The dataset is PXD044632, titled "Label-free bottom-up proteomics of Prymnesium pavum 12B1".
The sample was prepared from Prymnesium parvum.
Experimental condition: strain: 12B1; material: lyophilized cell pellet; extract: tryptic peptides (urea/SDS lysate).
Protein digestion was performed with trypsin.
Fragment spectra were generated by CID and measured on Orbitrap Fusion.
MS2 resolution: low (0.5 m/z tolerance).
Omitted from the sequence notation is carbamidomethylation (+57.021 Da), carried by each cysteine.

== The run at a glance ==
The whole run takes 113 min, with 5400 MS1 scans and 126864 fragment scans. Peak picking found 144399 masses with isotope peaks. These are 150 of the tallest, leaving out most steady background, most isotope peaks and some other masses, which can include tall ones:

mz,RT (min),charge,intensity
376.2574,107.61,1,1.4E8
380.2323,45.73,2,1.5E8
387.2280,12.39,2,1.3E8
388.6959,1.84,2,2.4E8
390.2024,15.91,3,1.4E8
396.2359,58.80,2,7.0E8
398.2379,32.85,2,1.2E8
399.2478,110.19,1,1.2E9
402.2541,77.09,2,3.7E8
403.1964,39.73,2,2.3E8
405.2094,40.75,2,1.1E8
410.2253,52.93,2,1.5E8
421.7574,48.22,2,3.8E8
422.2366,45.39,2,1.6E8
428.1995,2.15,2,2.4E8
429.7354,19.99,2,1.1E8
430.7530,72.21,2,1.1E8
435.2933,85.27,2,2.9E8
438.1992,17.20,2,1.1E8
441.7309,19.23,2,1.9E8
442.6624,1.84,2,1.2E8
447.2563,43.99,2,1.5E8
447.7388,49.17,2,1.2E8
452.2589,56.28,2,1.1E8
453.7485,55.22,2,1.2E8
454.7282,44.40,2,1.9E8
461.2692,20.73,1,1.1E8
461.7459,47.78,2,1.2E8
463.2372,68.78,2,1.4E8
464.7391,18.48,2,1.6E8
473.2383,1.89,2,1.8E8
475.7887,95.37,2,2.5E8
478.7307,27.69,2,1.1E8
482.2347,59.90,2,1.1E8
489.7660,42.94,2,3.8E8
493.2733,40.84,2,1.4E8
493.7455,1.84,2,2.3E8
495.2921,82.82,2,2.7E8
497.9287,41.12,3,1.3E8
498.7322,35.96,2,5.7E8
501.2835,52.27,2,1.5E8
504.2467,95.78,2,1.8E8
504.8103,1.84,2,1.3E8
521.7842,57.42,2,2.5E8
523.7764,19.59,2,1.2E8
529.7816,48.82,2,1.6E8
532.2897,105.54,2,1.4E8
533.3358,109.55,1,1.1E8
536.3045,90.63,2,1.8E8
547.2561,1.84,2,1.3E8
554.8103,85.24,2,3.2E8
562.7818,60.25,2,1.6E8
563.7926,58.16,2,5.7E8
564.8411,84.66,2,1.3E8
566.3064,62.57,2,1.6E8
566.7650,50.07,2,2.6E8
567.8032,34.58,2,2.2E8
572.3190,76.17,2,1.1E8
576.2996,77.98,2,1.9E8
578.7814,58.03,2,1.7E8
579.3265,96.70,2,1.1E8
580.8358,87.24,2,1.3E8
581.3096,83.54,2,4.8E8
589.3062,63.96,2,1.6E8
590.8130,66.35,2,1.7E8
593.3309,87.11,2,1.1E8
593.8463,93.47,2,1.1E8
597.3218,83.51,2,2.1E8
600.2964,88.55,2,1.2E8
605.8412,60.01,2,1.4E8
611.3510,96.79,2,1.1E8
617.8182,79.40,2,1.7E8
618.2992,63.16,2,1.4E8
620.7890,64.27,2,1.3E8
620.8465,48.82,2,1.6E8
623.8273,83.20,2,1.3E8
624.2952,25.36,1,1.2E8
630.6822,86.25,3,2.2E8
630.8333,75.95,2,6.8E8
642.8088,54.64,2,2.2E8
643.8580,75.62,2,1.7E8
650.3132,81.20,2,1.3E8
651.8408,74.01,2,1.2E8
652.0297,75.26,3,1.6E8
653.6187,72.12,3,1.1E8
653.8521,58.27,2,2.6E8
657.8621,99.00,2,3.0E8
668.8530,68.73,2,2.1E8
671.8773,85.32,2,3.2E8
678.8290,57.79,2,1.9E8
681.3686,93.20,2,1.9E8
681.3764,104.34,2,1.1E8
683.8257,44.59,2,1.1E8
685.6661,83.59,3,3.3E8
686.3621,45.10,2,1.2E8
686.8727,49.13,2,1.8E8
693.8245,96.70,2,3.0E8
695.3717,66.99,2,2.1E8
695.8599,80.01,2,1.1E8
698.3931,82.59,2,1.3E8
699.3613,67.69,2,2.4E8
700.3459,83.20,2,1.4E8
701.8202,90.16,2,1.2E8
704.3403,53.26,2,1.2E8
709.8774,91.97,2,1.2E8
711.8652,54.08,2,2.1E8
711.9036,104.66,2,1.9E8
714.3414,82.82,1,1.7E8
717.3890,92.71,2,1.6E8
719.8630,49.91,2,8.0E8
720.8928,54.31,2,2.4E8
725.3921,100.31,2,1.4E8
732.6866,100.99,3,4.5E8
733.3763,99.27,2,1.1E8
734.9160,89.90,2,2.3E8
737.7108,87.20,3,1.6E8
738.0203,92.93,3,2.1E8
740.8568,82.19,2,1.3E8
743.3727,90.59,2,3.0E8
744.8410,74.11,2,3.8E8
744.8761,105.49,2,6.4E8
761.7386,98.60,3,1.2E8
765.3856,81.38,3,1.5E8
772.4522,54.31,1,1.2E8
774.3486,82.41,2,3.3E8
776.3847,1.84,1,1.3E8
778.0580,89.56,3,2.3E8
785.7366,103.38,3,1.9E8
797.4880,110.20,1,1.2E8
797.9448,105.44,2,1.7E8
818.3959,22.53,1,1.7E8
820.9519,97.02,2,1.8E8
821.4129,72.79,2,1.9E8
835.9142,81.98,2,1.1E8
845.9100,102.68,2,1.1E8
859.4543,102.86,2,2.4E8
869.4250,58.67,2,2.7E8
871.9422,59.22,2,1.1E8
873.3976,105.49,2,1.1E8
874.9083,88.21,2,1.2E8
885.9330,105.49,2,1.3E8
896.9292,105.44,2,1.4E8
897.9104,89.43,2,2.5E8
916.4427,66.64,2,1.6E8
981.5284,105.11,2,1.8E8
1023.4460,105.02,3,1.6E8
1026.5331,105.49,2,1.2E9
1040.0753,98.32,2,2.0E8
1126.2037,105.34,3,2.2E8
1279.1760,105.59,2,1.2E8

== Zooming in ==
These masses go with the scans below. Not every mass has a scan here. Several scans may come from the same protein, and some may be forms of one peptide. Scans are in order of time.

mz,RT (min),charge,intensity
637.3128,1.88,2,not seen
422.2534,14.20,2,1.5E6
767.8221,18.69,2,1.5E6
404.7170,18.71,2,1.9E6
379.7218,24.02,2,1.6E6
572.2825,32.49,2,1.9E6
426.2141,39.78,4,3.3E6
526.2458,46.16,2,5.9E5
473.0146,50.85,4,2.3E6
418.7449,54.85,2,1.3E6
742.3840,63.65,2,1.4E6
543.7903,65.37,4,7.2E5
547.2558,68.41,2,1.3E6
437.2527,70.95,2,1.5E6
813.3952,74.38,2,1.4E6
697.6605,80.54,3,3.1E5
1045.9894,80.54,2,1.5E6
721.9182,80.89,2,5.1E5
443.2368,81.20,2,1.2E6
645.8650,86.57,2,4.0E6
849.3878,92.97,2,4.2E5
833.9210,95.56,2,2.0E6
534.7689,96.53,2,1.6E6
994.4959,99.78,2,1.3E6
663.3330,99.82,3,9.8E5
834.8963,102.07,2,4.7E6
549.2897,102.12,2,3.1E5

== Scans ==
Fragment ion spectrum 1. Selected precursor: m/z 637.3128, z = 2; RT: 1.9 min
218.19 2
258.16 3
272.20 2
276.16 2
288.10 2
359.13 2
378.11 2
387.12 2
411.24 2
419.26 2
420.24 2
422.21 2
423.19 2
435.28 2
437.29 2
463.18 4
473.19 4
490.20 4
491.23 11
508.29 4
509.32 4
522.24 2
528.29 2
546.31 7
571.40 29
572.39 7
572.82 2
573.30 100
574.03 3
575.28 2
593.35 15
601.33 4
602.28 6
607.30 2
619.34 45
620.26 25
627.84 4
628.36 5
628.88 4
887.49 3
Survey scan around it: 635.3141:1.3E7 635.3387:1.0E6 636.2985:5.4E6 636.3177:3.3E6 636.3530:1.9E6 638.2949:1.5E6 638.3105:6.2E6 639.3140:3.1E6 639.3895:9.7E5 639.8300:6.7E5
Peaks accounted for: y2 +AK at 218.19 | y8 at 887.49 | y10²⁺ +EE at 573.30 | b2 +KE at 258.16 | b3 +E at 387.12 | y3-NH3 at 272.20 | a3 at 359.13 | precursor-H2O²⁺ at 628.36
Best hit: KEEPKEDEAAK
Chance of being right: 0.75
From: Elongation factor 1-gamma (AB1Y20_011907, A0AB34IKR5), if the peptide is right

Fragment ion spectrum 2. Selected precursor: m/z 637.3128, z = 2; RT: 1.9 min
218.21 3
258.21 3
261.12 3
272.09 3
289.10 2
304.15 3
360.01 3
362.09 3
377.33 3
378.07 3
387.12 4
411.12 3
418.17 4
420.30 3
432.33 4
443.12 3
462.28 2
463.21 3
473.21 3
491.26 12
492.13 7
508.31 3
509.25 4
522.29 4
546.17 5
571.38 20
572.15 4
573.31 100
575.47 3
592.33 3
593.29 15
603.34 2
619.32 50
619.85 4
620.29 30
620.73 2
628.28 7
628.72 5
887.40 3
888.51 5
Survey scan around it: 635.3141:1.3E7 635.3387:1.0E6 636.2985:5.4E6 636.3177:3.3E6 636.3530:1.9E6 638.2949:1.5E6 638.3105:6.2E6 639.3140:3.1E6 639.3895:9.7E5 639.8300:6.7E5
Peaks accounted for: y2 +AK at 218.21 | y3 +A at 289.10 | y4 +E at 418.17 | y8 at 887.40 | y10²⁺ +EE at 573.31 | b3 +KEE at 387.12 | y3-NH3 at 272.09
Best hit: KEEPKEDEAAK
Chance of being right: 0.95
From: Elongation factor 1-gamma (AB1Y20_011907, A0AB34IKR5)

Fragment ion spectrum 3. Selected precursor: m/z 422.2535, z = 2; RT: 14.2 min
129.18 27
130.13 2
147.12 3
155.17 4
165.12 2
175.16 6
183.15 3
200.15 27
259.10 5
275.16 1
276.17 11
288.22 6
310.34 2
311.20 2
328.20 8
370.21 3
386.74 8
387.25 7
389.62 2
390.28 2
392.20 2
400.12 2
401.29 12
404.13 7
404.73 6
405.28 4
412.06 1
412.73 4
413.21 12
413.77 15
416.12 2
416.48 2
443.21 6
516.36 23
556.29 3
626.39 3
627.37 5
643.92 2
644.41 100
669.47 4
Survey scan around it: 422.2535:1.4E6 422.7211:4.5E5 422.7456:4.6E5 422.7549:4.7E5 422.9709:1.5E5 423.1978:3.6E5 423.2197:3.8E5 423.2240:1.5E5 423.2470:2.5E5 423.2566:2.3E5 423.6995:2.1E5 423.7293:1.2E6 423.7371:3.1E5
Peaks accounted for: y1 +R at 175.16 | y2 +L at 288.22 | y3 +I at 401.29 | y4 +D at 516.36 | y5 +Q at 644.41 | y6²⁺ +K at 386.74 | b2 +AK at 200.15 | b3 +Q at 328.20 | b4 +D at 443.21 | b5 +I at 556.29 | b6 +L at 669.47 | y5-H2O at 626.39 | y5-NH3 at 627.37 | b2-NH3 at 183.15 | b3-NH3 at 311.20 | precursor-H2O²⁺ at 413.21
Best hit: AKQDILR
Chance of being right: 0.99
From: Elongation factor 1-gamma (AB1Y20_011907, A0AB34IKR5)

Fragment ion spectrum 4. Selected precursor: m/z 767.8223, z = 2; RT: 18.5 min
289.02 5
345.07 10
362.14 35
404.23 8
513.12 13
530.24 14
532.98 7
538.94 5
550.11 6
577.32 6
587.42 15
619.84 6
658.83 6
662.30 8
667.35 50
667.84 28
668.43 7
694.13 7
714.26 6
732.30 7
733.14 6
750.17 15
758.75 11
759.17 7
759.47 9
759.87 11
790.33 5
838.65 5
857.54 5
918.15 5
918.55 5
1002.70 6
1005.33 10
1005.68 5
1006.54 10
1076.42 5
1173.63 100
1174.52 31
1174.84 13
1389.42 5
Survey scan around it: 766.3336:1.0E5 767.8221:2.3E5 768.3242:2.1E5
Peaks accounted for: y4 at 404.23 | y6 +EE at 662.30 | y7 +Q at 790.33 | y8 +Q at 918.55 | y9 +S at 1005.33 | y10 +A at 1076.42 | y10²⁺ at 538.94 | y11 +P at 1173.63 | y11²⁺ at 587.42 | y12²⁺ +C at 667.35 | b3 +SNC at 362.14 | b5 +PA at 530.24 | b3-NH3 at 345.07 | b5-NH3 at 513.12 | precursor-H2O²⁺ at 758.75 | y11 isotope at 1174.52
Best hit: SNCPASQQEEDAAK
Chance of being right: 0.99
From: Valine--tRNA ligase, mitochondrial (AB1Y20_001147, A0AB34KA75)

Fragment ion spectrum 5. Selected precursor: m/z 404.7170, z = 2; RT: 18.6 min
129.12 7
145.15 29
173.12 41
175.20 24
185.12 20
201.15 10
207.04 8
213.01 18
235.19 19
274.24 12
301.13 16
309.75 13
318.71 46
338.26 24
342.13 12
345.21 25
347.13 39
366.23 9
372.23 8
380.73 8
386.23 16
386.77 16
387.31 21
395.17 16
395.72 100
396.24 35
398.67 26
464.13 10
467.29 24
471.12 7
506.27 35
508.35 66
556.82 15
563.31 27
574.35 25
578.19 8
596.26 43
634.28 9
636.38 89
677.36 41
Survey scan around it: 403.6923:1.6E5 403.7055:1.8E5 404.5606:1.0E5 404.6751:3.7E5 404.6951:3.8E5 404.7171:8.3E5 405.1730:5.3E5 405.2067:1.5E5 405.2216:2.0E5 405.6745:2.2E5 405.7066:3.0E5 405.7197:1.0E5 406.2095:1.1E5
Peaks accounted for: y1 +R at 175.20 | y2 +V at 274.24 | y3 +A at 345.21 | y4 +Y at 508.35 | y5 +Q at 636.38 | y5²⁺ at 318.71 | b2 +TA at 173.12 | b3 +Q at 301.13 | b4 +Y at 464.13 | b6 +AV at 634.28 | a2 at 145.15 | precursor-H2O²⁺ at 395.72
Best hit: TAQYAVR
Chance of being right: 0.99
From: Aminotransferase class I/classII large domain-containing protein (AB1Y20_011913, A0AB34IPU6)

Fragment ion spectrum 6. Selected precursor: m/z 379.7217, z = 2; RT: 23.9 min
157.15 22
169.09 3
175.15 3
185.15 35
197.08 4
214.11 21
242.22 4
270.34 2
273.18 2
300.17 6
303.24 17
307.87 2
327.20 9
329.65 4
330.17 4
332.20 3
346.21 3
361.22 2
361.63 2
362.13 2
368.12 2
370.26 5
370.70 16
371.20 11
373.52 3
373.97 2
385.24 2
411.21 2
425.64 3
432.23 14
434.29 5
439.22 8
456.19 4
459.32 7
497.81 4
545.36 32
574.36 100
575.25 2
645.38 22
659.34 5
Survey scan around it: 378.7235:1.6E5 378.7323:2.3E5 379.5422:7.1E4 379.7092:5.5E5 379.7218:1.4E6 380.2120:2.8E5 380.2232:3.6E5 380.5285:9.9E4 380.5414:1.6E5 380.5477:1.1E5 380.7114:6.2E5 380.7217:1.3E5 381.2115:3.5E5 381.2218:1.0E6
Peaks accounted for: y3 +QAK at 346.21 | y4 +L at 459.32 | y5 +D at 574.36 | y6 +A at 645.38 | b2 +LA at 185.15 | b3 +D at 300.17 | a2 at 157.15 | a4 at 385.24 | precursor-H2O²⁺ at 370.70 | y5 isotope at 575.25
Best hit: LADLQAK
Chance of being right: 0.90
From: Valine--tRNA ligase, mitochondrial (AB1Y20_001147, A0AB34KA75)

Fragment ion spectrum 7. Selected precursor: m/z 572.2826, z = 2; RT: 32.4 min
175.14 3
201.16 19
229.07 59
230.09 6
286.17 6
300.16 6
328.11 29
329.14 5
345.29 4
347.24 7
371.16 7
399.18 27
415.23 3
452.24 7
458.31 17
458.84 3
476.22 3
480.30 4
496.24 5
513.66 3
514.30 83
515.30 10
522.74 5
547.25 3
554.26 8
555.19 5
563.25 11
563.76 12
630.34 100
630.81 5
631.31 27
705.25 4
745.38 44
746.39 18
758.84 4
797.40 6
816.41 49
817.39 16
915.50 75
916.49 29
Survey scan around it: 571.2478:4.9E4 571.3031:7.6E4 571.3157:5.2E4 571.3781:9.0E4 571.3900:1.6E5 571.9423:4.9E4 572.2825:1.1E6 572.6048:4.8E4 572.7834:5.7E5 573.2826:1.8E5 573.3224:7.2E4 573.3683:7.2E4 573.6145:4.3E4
Peaks accounted for: y1 +R at 175.14 | y3 +TA at 347.24 | y4 +E at 476.22 | y6 +PG at 630.34 | y7 +D at 745.38 | y8 +A at 816.41 | y9 +V at 915.50 | y10²⁺ +E at 522.74 | b2 +VE at 229.07 | b3 +V at 328.11 | b4 +A at 399.18 | b5 +D at 514.30 | b8 +PGE at 797.40 | b5-H2O at 496.24 | a2 at 201.16 | a3 at 300.16 | a4 at 371.16 | y4-H2O or y9²⁺ at 458.31 | precursor-H2O²⁺ at 563.25 | y7 isotope at 746.39 | y8 isotope at 817.39 | y9 isotope at 916.49
Best hit: VEVADPGETAR
Chance of being right: 0.99
From: Valine--tRNA ligase, mitochondrial (AB1Y20_001147, A0AB34KA75)

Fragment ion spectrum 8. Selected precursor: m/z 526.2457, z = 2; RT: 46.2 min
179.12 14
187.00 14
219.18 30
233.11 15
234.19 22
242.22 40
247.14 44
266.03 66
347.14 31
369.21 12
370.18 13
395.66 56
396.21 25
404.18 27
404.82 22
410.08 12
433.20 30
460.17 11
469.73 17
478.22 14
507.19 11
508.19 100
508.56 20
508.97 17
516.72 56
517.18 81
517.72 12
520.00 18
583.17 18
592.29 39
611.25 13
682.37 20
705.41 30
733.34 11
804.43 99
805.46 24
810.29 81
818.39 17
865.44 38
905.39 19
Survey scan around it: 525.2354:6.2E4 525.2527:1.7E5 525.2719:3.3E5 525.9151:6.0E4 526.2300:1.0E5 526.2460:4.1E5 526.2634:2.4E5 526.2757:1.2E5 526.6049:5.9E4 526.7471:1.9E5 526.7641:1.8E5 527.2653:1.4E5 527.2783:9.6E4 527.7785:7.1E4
Peaks accounted for: y2 +SK at 234.19 | y4 +MI at 478.22 | y5 +N at 592.29 | y6 +I at 705.41 | y7 +C at 865.44 | y7²⁺ at 433.20 | b2 +GE at 187.00 | b3 +C at 347.14 | b4 +I at 460.17 | b7 +NMI at 818.39 | b8 +S at 905.39 | precursor-H2O²⁺ at 517.18
Best hit: GECINMISK
Chance of being right: 0.99
From: Glycosyltransferase 2-like domain-containing protein (AB1Y20_001576, A0AB34K8Q4)

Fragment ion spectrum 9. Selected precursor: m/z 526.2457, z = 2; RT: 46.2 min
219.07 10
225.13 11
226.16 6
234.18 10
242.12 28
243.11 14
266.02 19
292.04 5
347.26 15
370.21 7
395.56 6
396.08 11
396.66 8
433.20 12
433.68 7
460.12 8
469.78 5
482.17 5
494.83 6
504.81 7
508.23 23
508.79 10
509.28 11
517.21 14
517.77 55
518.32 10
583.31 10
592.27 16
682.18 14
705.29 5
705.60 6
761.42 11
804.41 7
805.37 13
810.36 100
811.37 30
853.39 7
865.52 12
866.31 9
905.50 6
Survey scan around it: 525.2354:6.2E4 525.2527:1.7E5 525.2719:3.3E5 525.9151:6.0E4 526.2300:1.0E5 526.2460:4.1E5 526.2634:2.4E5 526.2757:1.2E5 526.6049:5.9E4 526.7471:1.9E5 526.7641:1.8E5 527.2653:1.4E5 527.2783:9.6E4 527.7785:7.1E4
Same precursor as scan 8 and at about the same time. Recurring here: scan 8's b4, b8, y2, y5, y6, y7 and y7²⁺.
Peaks accounted for: y2 +SK at 234.18 | y5 +NMI at 592.27 | y6 +I at 705.60 | y7 +C at 865.52 | y7²⁺ at 433.20 | b4 at 460.12 | b8 at 905.50 | y3 or b3 at 347.26 | precursor-H2O²⁺ at 517.21
Best hit: GECINMISK
Chance of being right: 0.99
From: Glycosyltransferase 2-like domain-containing protein (AB1Y20_001576, A0AB34K8Q4)

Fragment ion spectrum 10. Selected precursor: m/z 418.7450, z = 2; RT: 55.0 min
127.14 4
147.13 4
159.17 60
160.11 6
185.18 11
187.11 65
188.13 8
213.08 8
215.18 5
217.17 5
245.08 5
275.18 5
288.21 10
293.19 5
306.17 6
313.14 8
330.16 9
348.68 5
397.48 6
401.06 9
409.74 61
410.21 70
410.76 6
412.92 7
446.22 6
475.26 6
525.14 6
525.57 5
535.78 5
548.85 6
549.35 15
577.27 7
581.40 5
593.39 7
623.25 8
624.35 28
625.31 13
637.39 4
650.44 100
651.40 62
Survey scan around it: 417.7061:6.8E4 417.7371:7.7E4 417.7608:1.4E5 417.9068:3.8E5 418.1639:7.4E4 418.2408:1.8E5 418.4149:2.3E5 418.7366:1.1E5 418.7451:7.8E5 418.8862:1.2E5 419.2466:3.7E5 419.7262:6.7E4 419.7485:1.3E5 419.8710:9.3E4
Peaks accounted for: y1 +K at 147.13 | y5 at 549.35 | y5²⁺ at 275.18 | y6 +T at 650.44 | b2 +SV at 187.11 | b3 +T at 288.21 | b6 +AAF at 577.27 | a2 at 159.17 | precursor-H2O²⁺ at 410.21
Best hit: SVTAAFIK
Chance of being right: 0.90
From: Valine--tRNA ligase, mitochondrial (AB1Y20_001147, A0AB34KA75)

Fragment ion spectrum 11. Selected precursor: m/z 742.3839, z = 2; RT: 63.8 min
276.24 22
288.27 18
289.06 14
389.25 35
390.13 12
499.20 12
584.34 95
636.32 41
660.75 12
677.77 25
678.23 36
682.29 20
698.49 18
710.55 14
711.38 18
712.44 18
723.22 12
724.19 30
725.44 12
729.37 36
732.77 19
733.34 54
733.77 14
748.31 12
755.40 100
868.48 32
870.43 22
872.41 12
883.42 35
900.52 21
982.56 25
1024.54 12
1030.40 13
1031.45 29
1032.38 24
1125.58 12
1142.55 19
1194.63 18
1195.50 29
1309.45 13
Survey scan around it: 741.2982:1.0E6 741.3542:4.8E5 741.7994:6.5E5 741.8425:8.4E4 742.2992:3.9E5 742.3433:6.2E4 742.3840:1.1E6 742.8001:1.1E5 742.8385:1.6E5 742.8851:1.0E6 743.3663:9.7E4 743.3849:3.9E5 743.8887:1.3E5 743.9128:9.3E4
Peaks accounted for: y2 +LR at 288.27 | y5 +PQA at 584.34 | y6 +N at 698.49 | y7 +G at 755.40 | y8 +I at 868.48 | y9 +N at 982.56 | y10 +C at 1142.55 | y11²⁺ +E at 636.32 | b6 at 729.37 | b8 +GN at 900.52 | b10 +PQ at 1125.58 | b6-H2O at 711.38 | b8-NH3 at 883.42 | a8 at 872.41 | precursor-H2O²⁺ at 733.34
Best hit: LVECNIGNPQALR
Chance of being right: 0.99
From: Aminotransferase class I/classII large domain-containing protein (AB1Y20_011913, A0AB34IPU6)

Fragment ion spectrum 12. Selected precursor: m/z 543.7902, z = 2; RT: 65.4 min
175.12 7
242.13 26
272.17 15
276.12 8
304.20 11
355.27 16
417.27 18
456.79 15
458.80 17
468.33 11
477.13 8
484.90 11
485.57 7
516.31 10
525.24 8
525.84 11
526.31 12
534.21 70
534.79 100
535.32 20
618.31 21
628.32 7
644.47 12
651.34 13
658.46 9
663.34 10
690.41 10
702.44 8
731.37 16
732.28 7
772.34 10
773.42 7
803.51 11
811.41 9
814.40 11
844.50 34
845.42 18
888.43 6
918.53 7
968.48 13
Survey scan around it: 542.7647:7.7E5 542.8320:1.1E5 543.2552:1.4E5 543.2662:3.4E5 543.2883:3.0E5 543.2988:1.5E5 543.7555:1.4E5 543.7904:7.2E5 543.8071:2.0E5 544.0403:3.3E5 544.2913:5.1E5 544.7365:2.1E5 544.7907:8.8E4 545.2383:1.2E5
Peaks accounted for: y1 +R at 175.12 | y2 +P at 272.17 | y5 +CGE at 618.31 | y6 +L at 731.37 | y7 +L at 844.50 | b2 +LQ at 242.13 | b3 +L at 355.27 | b4 +L at 468.33 | b5 +C at 628.32 | b7 +GE at 814.40 | precursor-H2O²⁺ at 534.79 | y6 isotope at 732.28 | y7 isotope at 845.42
Best hit: LQLLCGEPR with an M+1 precursor
Chance of being right: 0.99
From: Valine--tRNA ligase, mitochondrial (AB1Y20_001147, A0AB34KA75)

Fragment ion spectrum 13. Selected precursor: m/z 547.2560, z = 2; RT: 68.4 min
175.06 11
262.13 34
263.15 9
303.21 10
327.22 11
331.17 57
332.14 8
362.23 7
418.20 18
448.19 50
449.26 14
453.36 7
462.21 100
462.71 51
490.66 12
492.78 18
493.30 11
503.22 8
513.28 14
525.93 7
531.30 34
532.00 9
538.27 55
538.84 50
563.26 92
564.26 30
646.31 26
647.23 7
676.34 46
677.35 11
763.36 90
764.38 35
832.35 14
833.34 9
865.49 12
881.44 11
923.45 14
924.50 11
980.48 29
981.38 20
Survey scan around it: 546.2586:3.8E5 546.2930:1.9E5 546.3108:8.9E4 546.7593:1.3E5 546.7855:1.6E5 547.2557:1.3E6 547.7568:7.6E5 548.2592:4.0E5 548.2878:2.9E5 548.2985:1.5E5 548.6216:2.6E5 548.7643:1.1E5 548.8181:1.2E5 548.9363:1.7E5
Peaks accounted for: y1 +R at 175.06 | y2 +S at 262.13 | y3 +W at 448.19 | y4 +D at 563.26 | y5 +L at 676.34 | y6 +S at 763.36 | y7 +C at 923.45 | y7²⁺ at 462.21 | y8 +G at 980.48 | y8²⁺ at 490.66 | b3 +LGC at 331.17 | b4 +S at 418.20 | b5 +L at 531.30 | b6 +D at 646.31 | b7 +W at 832.35 | y7-H2O²⁺ at 453.36 | b5-H2O at 513.28 | a3 at 303.21 | precursor-H2O²⁺ at 538.27 | y3 isotope at 449.26 | y4 isotope at 564.26 | b6 isotope at 647.23 | y5 isotope at 677.35 | y6 isotope at 764.38 | b7 isotope at 833.34 | y8 isotope at 981.38
Best hit: LGCSLDWSR
Chance of being right: 0.99
From: Valine--tRNA ligase, mitochondrial (AB1Y20_001147, A0AB34KA75)

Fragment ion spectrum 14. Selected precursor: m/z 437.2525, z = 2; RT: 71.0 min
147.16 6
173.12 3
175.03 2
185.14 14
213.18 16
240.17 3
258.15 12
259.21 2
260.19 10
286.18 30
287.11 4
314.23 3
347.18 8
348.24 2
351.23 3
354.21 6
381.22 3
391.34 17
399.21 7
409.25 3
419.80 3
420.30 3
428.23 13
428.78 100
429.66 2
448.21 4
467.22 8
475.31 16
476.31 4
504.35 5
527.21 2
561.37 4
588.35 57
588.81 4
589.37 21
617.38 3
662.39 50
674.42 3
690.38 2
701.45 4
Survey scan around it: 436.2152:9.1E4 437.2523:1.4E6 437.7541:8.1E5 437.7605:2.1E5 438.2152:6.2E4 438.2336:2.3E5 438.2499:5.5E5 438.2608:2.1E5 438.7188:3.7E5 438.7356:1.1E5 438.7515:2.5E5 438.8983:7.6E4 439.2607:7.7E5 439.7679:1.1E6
Peaks accounted for: y1 +K at 147.16 | y2 +L at 260.19 | y3 +S at 347.18 | y4 +Q at 475.31 | y5 +L at 588.35 | y6 +I at 701.45 | y6²⁺ at 351.23 | b2 +DG at 173.12 | b3 +I at 286.18 | b4 +L at 399.21 | b5 +Q at 527.21 | b4-H2O at 381.22 | a3 at 258.15 | precursor-H2O²⁺ at 428.23 | y4 isotope at 476.31
Best hit: DGILQSLK
Chance of being right: 0.99
From: Aminotransferase class I/classII large domain-containing protein (AB1Y20_011913, A0AB34IPU6)

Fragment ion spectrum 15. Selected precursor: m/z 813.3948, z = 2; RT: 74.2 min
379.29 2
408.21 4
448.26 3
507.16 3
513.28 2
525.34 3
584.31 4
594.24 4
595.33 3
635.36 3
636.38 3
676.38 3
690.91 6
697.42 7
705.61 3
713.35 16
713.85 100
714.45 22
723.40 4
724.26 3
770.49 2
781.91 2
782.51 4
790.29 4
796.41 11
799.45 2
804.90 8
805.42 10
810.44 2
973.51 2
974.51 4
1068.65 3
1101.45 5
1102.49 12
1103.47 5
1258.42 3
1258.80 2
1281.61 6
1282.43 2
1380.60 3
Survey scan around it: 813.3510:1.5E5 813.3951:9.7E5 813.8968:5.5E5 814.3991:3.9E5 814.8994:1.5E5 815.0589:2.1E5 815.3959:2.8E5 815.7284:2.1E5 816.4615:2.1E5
Peaks accounted for: y3 +GFR at 379.29 | y5 +SQ at 594.24 | y6 +E at 723.40 | y7 +S at 810.44 | y8 +Y at 973.51 | y14²⁺ at 713.35 | b6 at 525.34 | b5-H2O at 408.21 | b8-H2O at 635.36 | b12-NH3 at 1102.49 | b12-NH3 isotope at 1103.47
Best hit: SIPAGVGAYSESQGFR
Chance of being right: 0.99
From: Aminotransferase class I/classII large domain-containing protein (AB1Y20_011913, A0AB34IPU6)

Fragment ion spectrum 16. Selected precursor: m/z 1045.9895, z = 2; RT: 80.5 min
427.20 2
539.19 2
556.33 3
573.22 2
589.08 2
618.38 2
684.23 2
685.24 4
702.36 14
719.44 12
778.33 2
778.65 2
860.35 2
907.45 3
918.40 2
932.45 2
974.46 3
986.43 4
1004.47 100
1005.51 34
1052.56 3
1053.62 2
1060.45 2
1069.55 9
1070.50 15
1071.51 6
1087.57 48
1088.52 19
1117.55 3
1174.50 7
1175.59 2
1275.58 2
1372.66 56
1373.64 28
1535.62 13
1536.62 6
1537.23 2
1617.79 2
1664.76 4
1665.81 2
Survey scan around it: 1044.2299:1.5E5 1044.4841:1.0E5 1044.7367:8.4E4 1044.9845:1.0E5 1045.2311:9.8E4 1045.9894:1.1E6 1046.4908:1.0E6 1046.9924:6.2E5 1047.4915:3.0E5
Peaks accounted for: y6 at 618.38 | y7 +C at 778.33 | y8 +E at 907.45 | y9 +P at 1004.47 | y10 +I at 1117.55 | y11 +G at 1174.50 | y12 +T at 1275.58 | y13 +P at 1372.66 | y14 +Y at 1535.62 | y15 +E at 1664.76 | y17²⁺ +AQ at 932.45 | b4 at 427.20 | b5 +E at 556.33 | b6 +Y at 719.44 | b9 +PTG at 974.46 | b10 +I at 1087.57 | b15 at 1617.79 | y9-H2O at 986.43 | b5-NH3 at 539.19 | b6-NH3 at 702.36 | b10-H2O at 1069.55 | b10-NH3 at 1070.50 | y9 isotope at 1005.51 | b10-NH3 isotope at 1071.51 | b10 isotope at 1088.52 | y11 isotope at 1175.59 | y13 isotope at 1373.64 | y14 isotope at 1536.62 | y15 isotope at 1665.81
Best hit: LNAQEYPTGIPECGSDALR
Chance of being right: 0.99
From: Valine--tRNA ligase, mitochondrial (AB1Y20_001147, A0AB34KA75)

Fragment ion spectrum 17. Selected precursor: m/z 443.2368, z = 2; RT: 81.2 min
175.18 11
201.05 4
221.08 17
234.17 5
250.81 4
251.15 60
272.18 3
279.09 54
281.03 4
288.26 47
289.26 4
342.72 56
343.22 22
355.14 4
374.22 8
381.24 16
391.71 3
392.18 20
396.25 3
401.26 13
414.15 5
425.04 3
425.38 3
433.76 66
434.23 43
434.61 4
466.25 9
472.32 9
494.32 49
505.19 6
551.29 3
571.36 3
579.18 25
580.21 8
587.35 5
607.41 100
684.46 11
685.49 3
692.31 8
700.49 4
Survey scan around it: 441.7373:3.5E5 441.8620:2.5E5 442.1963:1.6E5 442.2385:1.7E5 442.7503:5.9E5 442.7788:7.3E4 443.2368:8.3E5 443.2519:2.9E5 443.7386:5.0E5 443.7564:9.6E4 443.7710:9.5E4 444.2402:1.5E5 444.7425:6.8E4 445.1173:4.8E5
Peaks accounted for: y2 +SK at 234.17 | y3 +F at 381.24 | y4 +L at 494.32 | y5 +I at 607.41 | b2 +DY at 279.09 | b3 +I at 392.18 | b4 +L at 505.19 | b3-H2O at 374.22 | a2 at 251.15 | precursor-H2O²⁺ at 433.76
Best hit: DYILFSK
Chance of being right: 0.99
From: Endonuclease/exonuclease/phosphatase domain-containing protein (AB1Y20_021290, A0AB34JLM5)

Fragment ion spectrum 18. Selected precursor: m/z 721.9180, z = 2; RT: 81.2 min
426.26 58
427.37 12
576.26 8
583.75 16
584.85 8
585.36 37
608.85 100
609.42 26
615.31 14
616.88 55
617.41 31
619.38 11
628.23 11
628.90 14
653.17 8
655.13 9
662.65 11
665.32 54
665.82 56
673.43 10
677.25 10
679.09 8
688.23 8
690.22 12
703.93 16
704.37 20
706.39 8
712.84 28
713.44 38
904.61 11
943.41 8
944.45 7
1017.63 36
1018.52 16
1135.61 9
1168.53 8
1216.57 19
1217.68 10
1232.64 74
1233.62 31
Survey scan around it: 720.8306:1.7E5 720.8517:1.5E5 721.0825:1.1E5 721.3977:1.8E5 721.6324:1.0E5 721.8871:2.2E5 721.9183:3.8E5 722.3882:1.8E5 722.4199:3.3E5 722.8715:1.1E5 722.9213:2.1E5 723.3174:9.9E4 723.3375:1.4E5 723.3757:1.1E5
Peaks accounted for: y4 at 426.26 | y11 at 1135.61 | y12 +P at 1232.64 | y12²⁺ at 616.88 | y13²⁺ +P at 665.82 | b7 at 662.65 | b9 +EL at 904.61 | b10 +I at 1017.63 | precursor-H2O²⁺ at 712.84 | y4 isotope at 427.37 | b10 isotope at 1018.52 | y12 isotope at 1233.62
Best hit: IPPPASVELIPPGR
Chance of being right: 0.80
From: Valine--tRNA ligase, mitochondrial (AB1Y20_001147, A0AB34KA75), if the peptide is right

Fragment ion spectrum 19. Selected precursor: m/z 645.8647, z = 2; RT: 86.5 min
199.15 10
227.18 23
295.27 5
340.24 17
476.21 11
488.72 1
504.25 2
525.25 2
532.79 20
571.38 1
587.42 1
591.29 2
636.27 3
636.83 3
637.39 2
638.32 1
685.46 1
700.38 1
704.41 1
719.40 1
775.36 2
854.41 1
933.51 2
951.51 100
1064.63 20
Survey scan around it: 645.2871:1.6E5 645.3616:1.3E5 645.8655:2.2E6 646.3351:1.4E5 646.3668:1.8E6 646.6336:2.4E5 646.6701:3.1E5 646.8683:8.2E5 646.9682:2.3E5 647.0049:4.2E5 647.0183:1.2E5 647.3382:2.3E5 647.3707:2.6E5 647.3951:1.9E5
Peaks accounted for: y5 at 525.25 | y9 at 951.51 | y9²⁺ at 476.21 | y10 +I at 1064.63 | y10²⁺ at 532.79 | b2 +LI at 227.18 | b3 +I at 340.24 | a2 at 199.15 | precursor-H2O²⁺ at 636.83
Best hit: LIIPSELGYGTK
Chance of being right: 0.90
From: peptidylprolyl isomerase (AB1Y20_013200, A0AB34IKX6)

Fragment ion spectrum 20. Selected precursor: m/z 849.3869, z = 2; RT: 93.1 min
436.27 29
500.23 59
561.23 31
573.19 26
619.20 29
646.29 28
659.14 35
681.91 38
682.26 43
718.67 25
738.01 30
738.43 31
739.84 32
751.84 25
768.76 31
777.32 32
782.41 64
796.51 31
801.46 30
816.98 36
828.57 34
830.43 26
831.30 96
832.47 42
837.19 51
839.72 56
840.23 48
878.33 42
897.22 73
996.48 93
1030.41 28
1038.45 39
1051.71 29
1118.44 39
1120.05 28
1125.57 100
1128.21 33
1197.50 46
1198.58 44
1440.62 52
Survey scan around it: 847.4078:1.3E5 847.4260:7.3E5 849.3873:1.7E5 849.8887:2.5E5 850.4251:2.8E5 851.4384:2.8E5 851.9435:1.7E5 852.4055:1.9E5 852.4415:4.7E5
Peaks accounted for: y5 at 619.20 | y6 +Y at 782.41 | y7 +D at 897.22 | y8 +V at 996.48 | y9 +E at 1125.57 | y12 +SDI at 1440.62 | y13²⁺ +I at 777.32 | b6 at 573.19 | b8 +EV at 801.46 | precursor-H2O²⁺ at 840.23
Best hit: SGISDIEVDYDDIEK
Chance of being right: 0.99
From: Valine--tRNA ligase, mitochondrial (AB1Y20_001147, A0AB34KA75)

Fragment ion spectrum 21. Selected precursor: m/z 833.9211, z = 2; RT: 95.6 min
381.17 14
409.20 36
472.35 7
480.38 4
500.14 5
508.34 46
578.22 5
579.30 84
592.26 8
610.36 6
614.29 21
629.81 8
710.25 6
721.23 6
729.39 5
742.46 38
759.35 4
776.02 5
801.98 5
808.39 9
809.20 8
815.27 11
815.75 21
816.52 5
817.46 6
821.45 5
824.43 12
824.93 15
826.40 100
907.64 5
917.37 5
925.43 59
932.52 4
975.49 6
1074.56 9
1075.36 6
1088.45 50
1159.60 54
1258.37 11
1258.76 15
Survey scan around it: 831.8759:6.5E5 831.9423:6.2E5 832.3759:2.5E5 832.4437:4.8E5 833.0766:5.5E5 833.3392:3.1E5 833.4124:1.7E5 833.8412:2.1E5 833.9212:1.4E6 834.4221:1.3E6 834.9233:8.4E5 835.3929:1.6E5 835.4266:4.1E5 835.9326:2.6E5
Peaks accounted for: y5 at 614.29 | y6 +D at 729.39 | y7 +P at 826.40 | y8 +V at 925.43 | y9 +Y at 1088.45 | y10 +A at 1159.60 | y11 +V at 1258.76 | y11²⁺ at 629.81 | b4 at 409.20 | b5 +V at 508.34 | b6 +A at 579.30 | b7 +Y at 742.46 | y7-H2O at 808.39 | b8-NH3 at 824.43 | a5 at 480.38 | y3-NH3 or a4 at 381.17 | precursor-H2O²⁺ at 824.93
Best hit: (-17.03)-QLAIVAYVPDSEHNK
Chance of being right: 0.99
From: Elongation factor 1-gamma (AB1Y20_011907, A0AB34IKR5)

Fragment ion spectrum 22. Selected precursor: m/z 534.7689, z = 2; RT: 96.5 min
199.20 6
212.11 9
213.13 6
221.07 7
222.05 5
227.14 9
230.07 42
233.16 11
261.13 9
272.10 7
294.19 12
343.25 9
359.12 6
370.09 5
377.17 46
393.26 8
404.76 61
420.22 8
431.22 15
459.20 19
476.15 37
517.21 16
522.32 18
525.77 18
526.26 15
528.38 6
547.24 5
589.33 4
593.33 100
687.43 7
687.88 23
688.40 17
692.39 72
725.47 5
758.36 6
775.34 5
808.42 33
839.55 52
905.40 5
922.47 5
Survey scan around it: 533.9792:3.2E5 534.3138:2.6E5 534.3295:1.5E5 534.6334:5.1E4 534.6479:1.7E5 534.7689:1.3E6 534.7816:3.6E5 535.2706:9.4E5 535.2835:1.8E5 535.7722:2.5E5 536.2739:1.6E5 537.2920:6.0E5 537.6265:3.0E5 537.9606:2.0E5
Peaks accounted for: y2 +FK at 294.19 | y3 +V at 393.26 | y4 +E at 522.32 | y5 +A at 593.33 | y6 +V at 692.39 | y7 +F at 839.55 | y7²⁺ at 420.22 | b2 +DN at 230.07 | b3 +F at 377.17 | b4 +V at 476.15 | b5 +A at 547.24 | b7 +EV at 775.34 | b8 +F at 922.47 | b2-H2O at 212.11 | b3-H2O at 359.12 | b4-NH3 at 459.20 | b7-NH3 at 758.36 | b8-NH3 at 905.40 | precursor-H2O²⁺ at 525.77
Best hit: DNFVAEVFK
Chance of being right: 0.99
From: Valine--tRNA ligase, mitochondrial (AB1Y20_001147, A0AB34KA75)

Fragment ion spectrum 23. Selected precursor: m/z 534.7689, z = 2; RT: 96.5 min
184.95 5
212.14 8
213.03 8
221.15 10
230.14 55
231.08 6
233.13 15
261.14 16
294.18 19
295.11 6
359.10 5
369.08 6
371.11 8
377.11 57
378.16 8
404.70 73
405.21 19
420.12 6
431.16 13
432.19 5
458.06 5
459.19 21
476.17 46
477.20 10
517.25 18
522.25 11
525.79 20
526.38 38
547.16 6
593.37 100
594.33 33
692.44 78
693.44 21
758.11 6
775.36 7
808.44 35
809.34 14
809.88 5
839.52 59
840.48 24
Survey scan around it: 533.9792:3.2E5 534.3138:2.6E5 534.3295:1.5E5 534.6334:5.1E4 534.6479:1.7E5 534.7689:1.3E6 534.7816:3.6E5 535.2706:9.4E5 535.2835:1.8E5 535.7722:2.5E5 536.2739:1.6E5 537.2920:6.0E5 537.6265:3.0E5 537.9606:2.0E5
Same precursor as scan 22 and at about the same time. Recurring here: that scan's b4, b5, b7, y2, y4, y5, y6 and y7.
Peaks accounted for: y2 +FK at 294.18 | y4 +EV at 522.25 | y5 +A at 593.37 | y6 +V at 692.44 | y7 +F at 839.52 | b2 +DN at 230.14 | b3 +F at 377.11 | b4 +V at 476.17 | b5 +A at 547.16 | b7 +EV at 775.36 | b2-H2O at 212.14 | b3-H2O at 359.10 | b4-NH3 at 459.19 | precursor-H2O²⁺ at 525.79 | b3 isotope at 378.16 | b4 isotope at 477.20 | y5 isotope at 594.33 | y6 isotope at 693.44 | y7 isotope at 840.48
Best hit: DNFVAEVFK
Chance of being right: 0.99
From: Valine--tRNA ligase, mitochondrial (AB1Y20_001147, A0AB34KA75)

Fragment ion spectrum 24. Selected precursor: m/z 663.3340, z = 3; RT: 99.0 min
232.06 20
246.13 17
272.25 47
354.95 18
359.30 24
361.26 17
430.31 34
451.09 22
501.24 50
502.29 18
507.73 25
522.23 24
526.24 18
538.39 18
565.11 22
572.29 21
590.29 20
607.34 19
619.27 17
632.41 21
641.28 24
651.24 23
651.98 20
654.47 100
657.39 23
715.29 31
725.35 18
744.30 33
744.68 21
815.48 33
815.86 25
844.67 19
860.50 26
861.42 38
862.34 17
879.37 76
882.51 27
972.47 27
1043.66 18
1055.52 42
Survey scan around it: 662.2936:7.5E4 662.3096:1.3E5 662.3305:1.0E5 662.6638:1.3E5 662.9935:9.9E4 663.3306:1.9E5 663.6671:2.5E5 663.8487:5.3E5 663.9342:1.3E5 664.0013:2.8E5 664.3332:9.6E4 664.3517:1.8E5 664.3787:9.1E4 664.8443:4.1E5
Peaks accounted for: y2 +AR at 246.13 | y3 +I at 359.30 | y4 +A at 430.31 | y5 +A at 501.24 | y6 +A at 572.29 | y8 +CE at 861.42 | b5 at 538.39 | b10²⁺ at 507.73 | b14²⁺ at 744.30 | b16²⁺ +AA at 815.48 | precursor-H2O³⁺ at 657.39 | y5 isotope at 502.29 | y8 isotope at 862.34
Best hit: VPVLETASGCICEAAAIAR
Chance of being right: 0.90
From: Elongation factor 1-gamma (AB1Y20_011907, A0AB34IKR5)

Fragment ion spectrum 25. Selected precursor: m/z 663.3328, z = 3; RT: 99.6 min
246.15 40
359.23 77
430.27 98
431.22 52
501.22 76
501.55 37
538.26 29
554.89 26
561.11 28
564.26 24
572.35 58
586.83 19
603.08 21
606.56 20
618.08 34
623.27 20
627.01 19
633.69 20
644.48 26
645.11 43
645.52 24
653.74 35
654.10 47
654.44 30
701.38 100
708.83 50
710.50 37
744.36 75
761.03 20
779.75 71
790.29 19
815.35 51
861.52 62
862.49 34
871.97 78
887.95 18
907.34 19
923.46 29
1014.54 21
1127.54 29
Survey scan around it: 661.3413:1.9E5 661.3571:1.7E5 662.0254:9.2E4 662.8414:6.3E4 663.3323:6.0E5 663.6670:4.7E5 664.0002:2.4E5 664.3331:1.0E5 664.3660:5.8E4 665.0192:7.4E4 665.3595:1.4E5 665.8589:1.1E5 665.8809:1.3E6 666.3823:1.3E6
The same precursor as scan 24. The peaks in common include scan 24's b14²⁺, b16²⁺, y2, y3, y4, y5, y6 and y8.
Peaks accounted for: y2 +AR at 246.15 | y3 +I at 359.23 | y4 +A at 430.27 | y5 +A at 501.22 | y6 +A at 572.35 | y7 +E at 701.38 | y8 +C at 861.52 | y15²⁺ at 790.29 | b5 at 538.26 | b7 +TA at 710.50 | b10 +SGC at 1014.54 | b11 +I at 1127.54 | b11²⁺ at 564.26 | b12²⁺ +C at 644.48 | b13²⁺ +E at 708.83 | b14²⁺ +A at 744.36 | b15²⁺ +A at 779.75 | b16²⁺ +A at 815.35 | b17²⁺ +I at 871.97 | b18²⁺ +A at 907.34 | y8 isotope at 862.49
Best hit: VPVLETASGCICEAAAIAR
Chance of being right: 0.99
From: Elongation factor 1-gamma (AB1Y20_011907, A0AB34IKR5)

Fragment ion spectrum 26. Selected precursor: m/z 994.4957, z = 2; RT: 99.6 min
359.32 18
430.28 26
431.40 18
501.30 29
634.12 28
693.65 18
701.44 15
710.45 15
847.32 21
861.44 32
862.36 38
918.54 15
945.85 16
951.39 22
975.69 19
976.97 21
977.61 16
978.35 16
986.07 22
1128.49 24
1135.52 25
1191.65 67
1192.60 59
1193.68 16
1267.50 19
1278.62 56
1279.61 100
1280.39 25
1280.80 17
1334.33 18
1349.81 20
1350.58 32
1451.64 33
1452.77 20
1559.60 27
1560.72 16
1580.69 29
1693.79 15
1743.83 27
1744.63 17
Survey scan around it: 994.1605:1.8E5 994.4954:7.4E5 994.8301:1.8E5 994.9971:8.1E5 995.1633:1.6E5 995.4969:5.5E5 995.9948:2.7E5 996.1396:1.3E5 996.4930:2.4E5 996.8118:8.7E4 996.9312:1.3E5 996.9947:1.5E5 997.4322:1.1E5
Same neutral mass as scan 25, at another charge and at about the same time. Shared peaks include that scan's b7, y3, y4, y5, y7 and y8.
Peaks accounted for: y3 +IAR at 359.32 | y4 +A at 430.28 | y5 +A at 501.30 | y7 +EA at 701.44 | y8 +C at 861.44 | y11 +GCI at 1191.65 | y12 +S at 1278.62 | y13 +A at 1349.81 | b7 at 710.45 | y11 isotope at 1192.60
Best hit: VPVLETASGCICEAAAIAR
Chance of being right: 0.99
From: Elongation factor 1-gamma (AB1Y20_011907, A0AB34IKR5)

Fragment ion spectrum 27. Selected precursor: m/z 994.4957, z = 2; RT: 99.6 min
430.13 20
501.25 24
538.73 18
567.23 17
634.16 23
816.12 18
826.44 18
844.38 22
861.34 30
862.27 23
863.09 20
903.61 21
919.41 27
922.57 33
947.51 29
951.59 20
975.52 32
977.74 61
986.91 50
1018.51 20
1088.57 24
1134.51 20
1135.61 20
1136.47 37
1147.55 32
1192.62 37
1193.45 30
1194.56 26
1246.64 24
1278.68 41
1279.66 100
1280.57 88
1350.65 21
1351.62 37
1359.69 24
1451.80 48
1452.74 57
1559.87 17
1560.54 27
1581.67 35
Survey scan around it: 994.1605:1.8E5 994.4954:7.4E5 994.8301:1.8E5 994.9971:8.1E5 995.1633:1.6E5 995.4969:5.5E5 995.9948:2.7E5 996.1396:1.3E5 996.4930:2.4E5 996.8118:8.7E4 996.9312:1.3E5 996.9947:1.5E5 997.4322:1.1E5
The same precursor as scan 26 and at about the same time. The peaks in common include scan 26's y4, y5, y8 and y12.
Peaks accounted for: y4 at 430.13 | y5 +A at 501.25 | y8 +CEA at 861.34 | y10 +CI at 1134.51 | y12 +SG at 1278.68 | y8-NH3 at 844.38 | a9 at 826.44
Best hit: VPVLETASGCICEAAAIAR
Chance of being right: 0.90
From: Elongation factor 1-gamma (AB1Y20_011907, A0AB34IKR5)

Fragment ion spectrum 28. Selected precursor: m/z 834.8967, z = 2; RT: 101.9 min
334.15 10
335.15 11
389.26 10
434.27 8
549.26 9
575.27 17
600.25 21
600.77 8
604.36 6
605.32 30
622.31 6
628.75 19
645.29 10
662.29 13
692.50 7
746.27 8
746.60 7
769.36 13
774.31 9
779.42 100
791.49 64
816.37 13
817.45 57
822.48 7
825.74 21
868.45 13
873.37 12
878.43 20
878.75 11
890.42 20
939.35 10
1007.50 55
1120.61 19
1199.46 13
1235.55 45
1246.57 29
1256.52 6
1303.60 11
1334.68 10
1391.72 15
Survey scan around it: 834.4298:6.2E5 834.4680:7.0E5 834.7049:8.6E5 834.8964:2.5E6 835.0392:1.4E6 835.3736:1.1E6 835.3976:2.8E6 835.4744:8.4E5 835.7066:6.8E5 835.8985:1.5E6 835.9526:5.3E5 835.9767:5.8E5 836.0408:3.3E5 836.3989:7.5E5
Peaks accounted for: y7 at 779.42 | y8 +V at 878.43 | y9 +E at 1007.50 | y10 +I at 1120.61 | y11 +D at 1235.55 | y13 +GV at 1391.72 | b4 at 434.27 | b5 +D at 549.26 | b6 +I at 662.29 | b7 +E at 791.49 | b8 +V at 890.42 | b6-NH3 at 645.29 | b7-NH3 at 774.31 | b8-NH3 at 873.37 | y3 or b3 at 335.15 | y12 or b12 at 1334.68 | precursor-H2O²⁺ at 825.74
Best hit: YNGVDIEVPAFEMGK
Chance of being right: 0.99
From: Elongation factor 1-gamma (AB1Y20_011907, A0AB34IKR5)

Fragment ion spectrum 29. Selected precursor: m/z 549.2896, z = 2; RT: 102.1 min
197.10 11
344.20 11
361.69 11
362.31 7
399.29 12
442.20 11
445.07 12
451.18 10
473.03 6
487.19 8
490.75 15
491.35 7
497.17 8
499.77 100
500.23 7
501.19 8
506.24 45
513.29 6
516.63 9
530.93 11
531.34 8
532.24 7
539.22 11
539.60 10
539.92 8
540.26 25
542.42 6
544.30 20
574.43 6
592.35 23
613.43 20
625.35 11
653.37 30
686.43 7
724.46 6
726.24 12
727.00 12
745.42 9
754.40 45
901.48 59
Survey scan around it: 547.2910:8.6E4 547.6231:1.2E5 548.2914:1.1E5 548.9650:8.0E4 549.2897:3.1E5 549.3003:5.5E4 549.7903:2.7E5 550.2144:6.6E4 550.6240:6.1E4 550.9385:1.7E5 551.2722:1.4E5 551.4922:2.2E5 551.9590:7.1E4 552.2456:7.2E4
Peaks accounted for: y4 at 506.24 | y5 +F at 653.37 | y6 +T at 754.40 | y7 +F at 901.48 | y7²⁺ at 451.18 | y8²⁺ +P at 499.77 | b2 +VP at 197.10 | b3 +F at 344.20 | b5 +TF at 592.35 | y7-H2O²⁺ at 442.20 | y8-H2O²⁺ at 490.75 | b5-H2O at 574.43 | precursor-H2O²⁺ at 540.26
Best hit: VPFTFPFSR
Chance of being right: 0.99
From: Uncharacterized protein (AB1Y20_005484, A0AB34J4W3)

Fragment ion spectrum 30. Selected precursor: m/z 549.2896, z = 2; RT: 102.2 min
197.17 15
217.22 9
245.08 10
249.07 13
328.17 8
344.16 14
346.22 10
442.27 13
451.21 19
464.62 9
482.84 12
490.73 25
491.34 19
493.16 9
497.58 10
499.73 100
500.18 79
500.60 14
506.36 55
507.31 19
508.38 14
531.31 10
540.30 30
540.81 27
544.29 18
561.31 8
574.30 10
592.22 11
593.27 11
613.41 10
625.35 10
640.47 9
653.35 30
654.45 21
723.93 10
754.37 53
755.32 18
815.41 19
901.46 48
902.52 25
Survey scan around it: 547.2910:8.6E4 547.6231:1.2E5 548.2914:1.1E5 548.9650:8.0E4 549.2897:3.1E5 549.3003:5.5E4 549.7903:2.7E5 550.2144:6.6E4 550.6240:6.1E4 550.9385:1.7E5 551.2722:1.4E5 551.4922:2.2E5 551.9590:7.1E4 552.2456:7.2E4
The same precursor as scan 29 and at about the same time. The peaks in common include scan 29's b3, b5, y4, y5, y6, y7, y7²⁺ and y8²⁺.
Peaks accounted for: y4 at 506.36 | y5 +F at 653.35 | y6 +T at 754.37 | y7 +F at 901.46 | y7²⁺ at 451.21 | y8²⁺ +P at 499.73 | b2 +VP at 197.17 | b3 +F at 344.16 | b5 +TF at 592.22 | y2-NH3 at 245.08 | b5-H2O at 574.30 | precursor-H2O²⁺ at 540.30 | y4 isotope at 507.31 | y6 isotope at 755.32 | y7 isotope at 902.52
Best hit: VPFTFPFSR
Chance of being right: 0.99
From: Uncharacterized protein (AB1Y20_005484, A0AB34J4W3)

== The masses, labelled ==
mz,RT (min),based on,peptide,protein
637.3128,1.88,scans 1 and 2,KEEPKEDEAAK,Elongation factor 1-gamma (A0AB34IKR5)
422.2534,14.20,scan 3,AKQDILR,Elongation factor 1-gamma (A0AB34IKR5)
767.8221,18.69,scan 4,SNCPASQQEEDAAK,"Valine--tRNA ligase, mitochondrial (A0AB34KA75)"
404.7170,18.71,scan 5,TAQYAVR,Aminotransferase class I/classII large domain-containing protein (A0AB34IPU6)
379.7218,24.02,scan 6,LADLQAK,"Valine--tRNA ligase, mitochondrial (A0AB34KA75)"
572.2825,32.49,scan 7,VEVADPGETAR,"Valine--tRNA ligase, mitochondrial (A0AB34KA75)"
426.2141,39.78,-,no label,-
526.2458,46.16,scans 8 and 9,GECINMISK,Glycosyltransferase 2-like domain-containing protein (A0AB34K8Q4)
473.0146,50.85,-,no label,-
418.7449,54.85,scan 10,SVTAAFIK,"Valine--tRNA ligase, mitochondrial (A0AB34KA75)"
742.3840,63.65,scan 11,LVECNIGNPQALR,Aminotransferase class I/classII large domain-containing protein (A0AB34IPU6)
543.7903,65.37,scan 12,LQLLCGEPR with an M+1 precursor,"Valine--tRNA ligase, mitochondrial (A0AB34KA75)"
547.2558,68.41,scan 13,LGCSLDWSR,"Valine--tRNA ligase, mitochondrial (A0AB34KA75)"
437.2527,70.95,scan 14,DGILQSLK,Aminotransferase class I/classII large domain-containing protein (A0AB34IPU6)
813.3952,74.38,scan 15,SIPAGVGAYSESQGFR,Aminotransferase class I/classII large domain-containing protein (A0AB34IPU6)
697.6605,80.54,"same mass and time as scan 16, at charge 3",LNAQEYPTGIPECGSDALR,"Valine--tRNA ligase, mitochondrial (A0AB34KA75)"
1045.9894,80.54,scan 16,LNAQEYPTGIPECGSDALR,"Valine--tRNA ligase, mitochondrial (A0AB34KA75)"
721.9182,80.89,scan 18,IPPPASVELIPPGR (uncertain),"Valine--tRNA ligase, mitochondrial (A0AB34KA75), if the peptide is right"
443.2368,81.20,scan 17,DYILFSK,Endonuclease/exonuclease/phosphatase domain-containing protein (A0AB34JLM5)
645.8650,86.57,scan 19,LIIPSELGYGTK,peptidylprolyl isomerase (A0AB34IKX6)
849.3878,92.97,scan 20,SGISDIEVDYDDIEK,"Valine--tRNA ligase, mitochondrial (A0AB34KA75)"
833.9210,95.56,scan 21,(-17.03)-QLAIVAYVPDSEHNK,Elongation factor 1-gamma (A0AB34IKR5)
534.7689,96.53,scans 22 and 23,DNFVAEVFK,"Valine--tRNA ligase, mitochondrial (A0AB34KA75)"
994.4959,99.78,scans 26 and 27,VPVLETASGCICEAAAIAR,Elongation factor 1-gamma (A0AB34IKR5)
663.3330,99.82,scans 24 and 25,VPVLETASGCICEAAAIAR,Elongation factor 1-gamma (A0AB34IKR5)
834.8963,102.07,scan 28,YNGVDIEVPAFEMGK,Elongation factor 1-gamma (A0AB34IKR5)
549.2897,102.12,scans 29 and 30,VPFTFPFSR,Uncharacterized protein (A0AB34J4W3)

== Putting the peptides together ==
- Scans 2, 3, 21, 24, 25, 26, 27 and 28: 5 peptides of Elongation factor 1-gamma (AB1Y20_011907, A0AB34IKR5). These scans cover residues 21-35, 51-69, 127-133, 255-265 and 354-368 of its 465 residues. Scan 1 may belong here too.
- Scans 4, 6, 7, 10, 12, 13, 16, 20, 22 and 23: 9 peptides of Valine--tRNA ligase, mitochondrial (AB1Y20_001147, A0AB34KA75). These scans cover residues 339-349, 476-484, 500-508, 520-527, 549-563, 940-946, 963-981, 1151-1159 and 1315-1328 of its 1356 residues. Scan 18 may belong here too.
- Scans 5, 11, 14 and 15: 4 peptides of Aminotransferase class I/classII large domain-containing protein (AB1Y20_011913, A0AB34IPU6). These scans cover residues 26-32, 59-71, 114-129 and 374-381 of its 490 residues.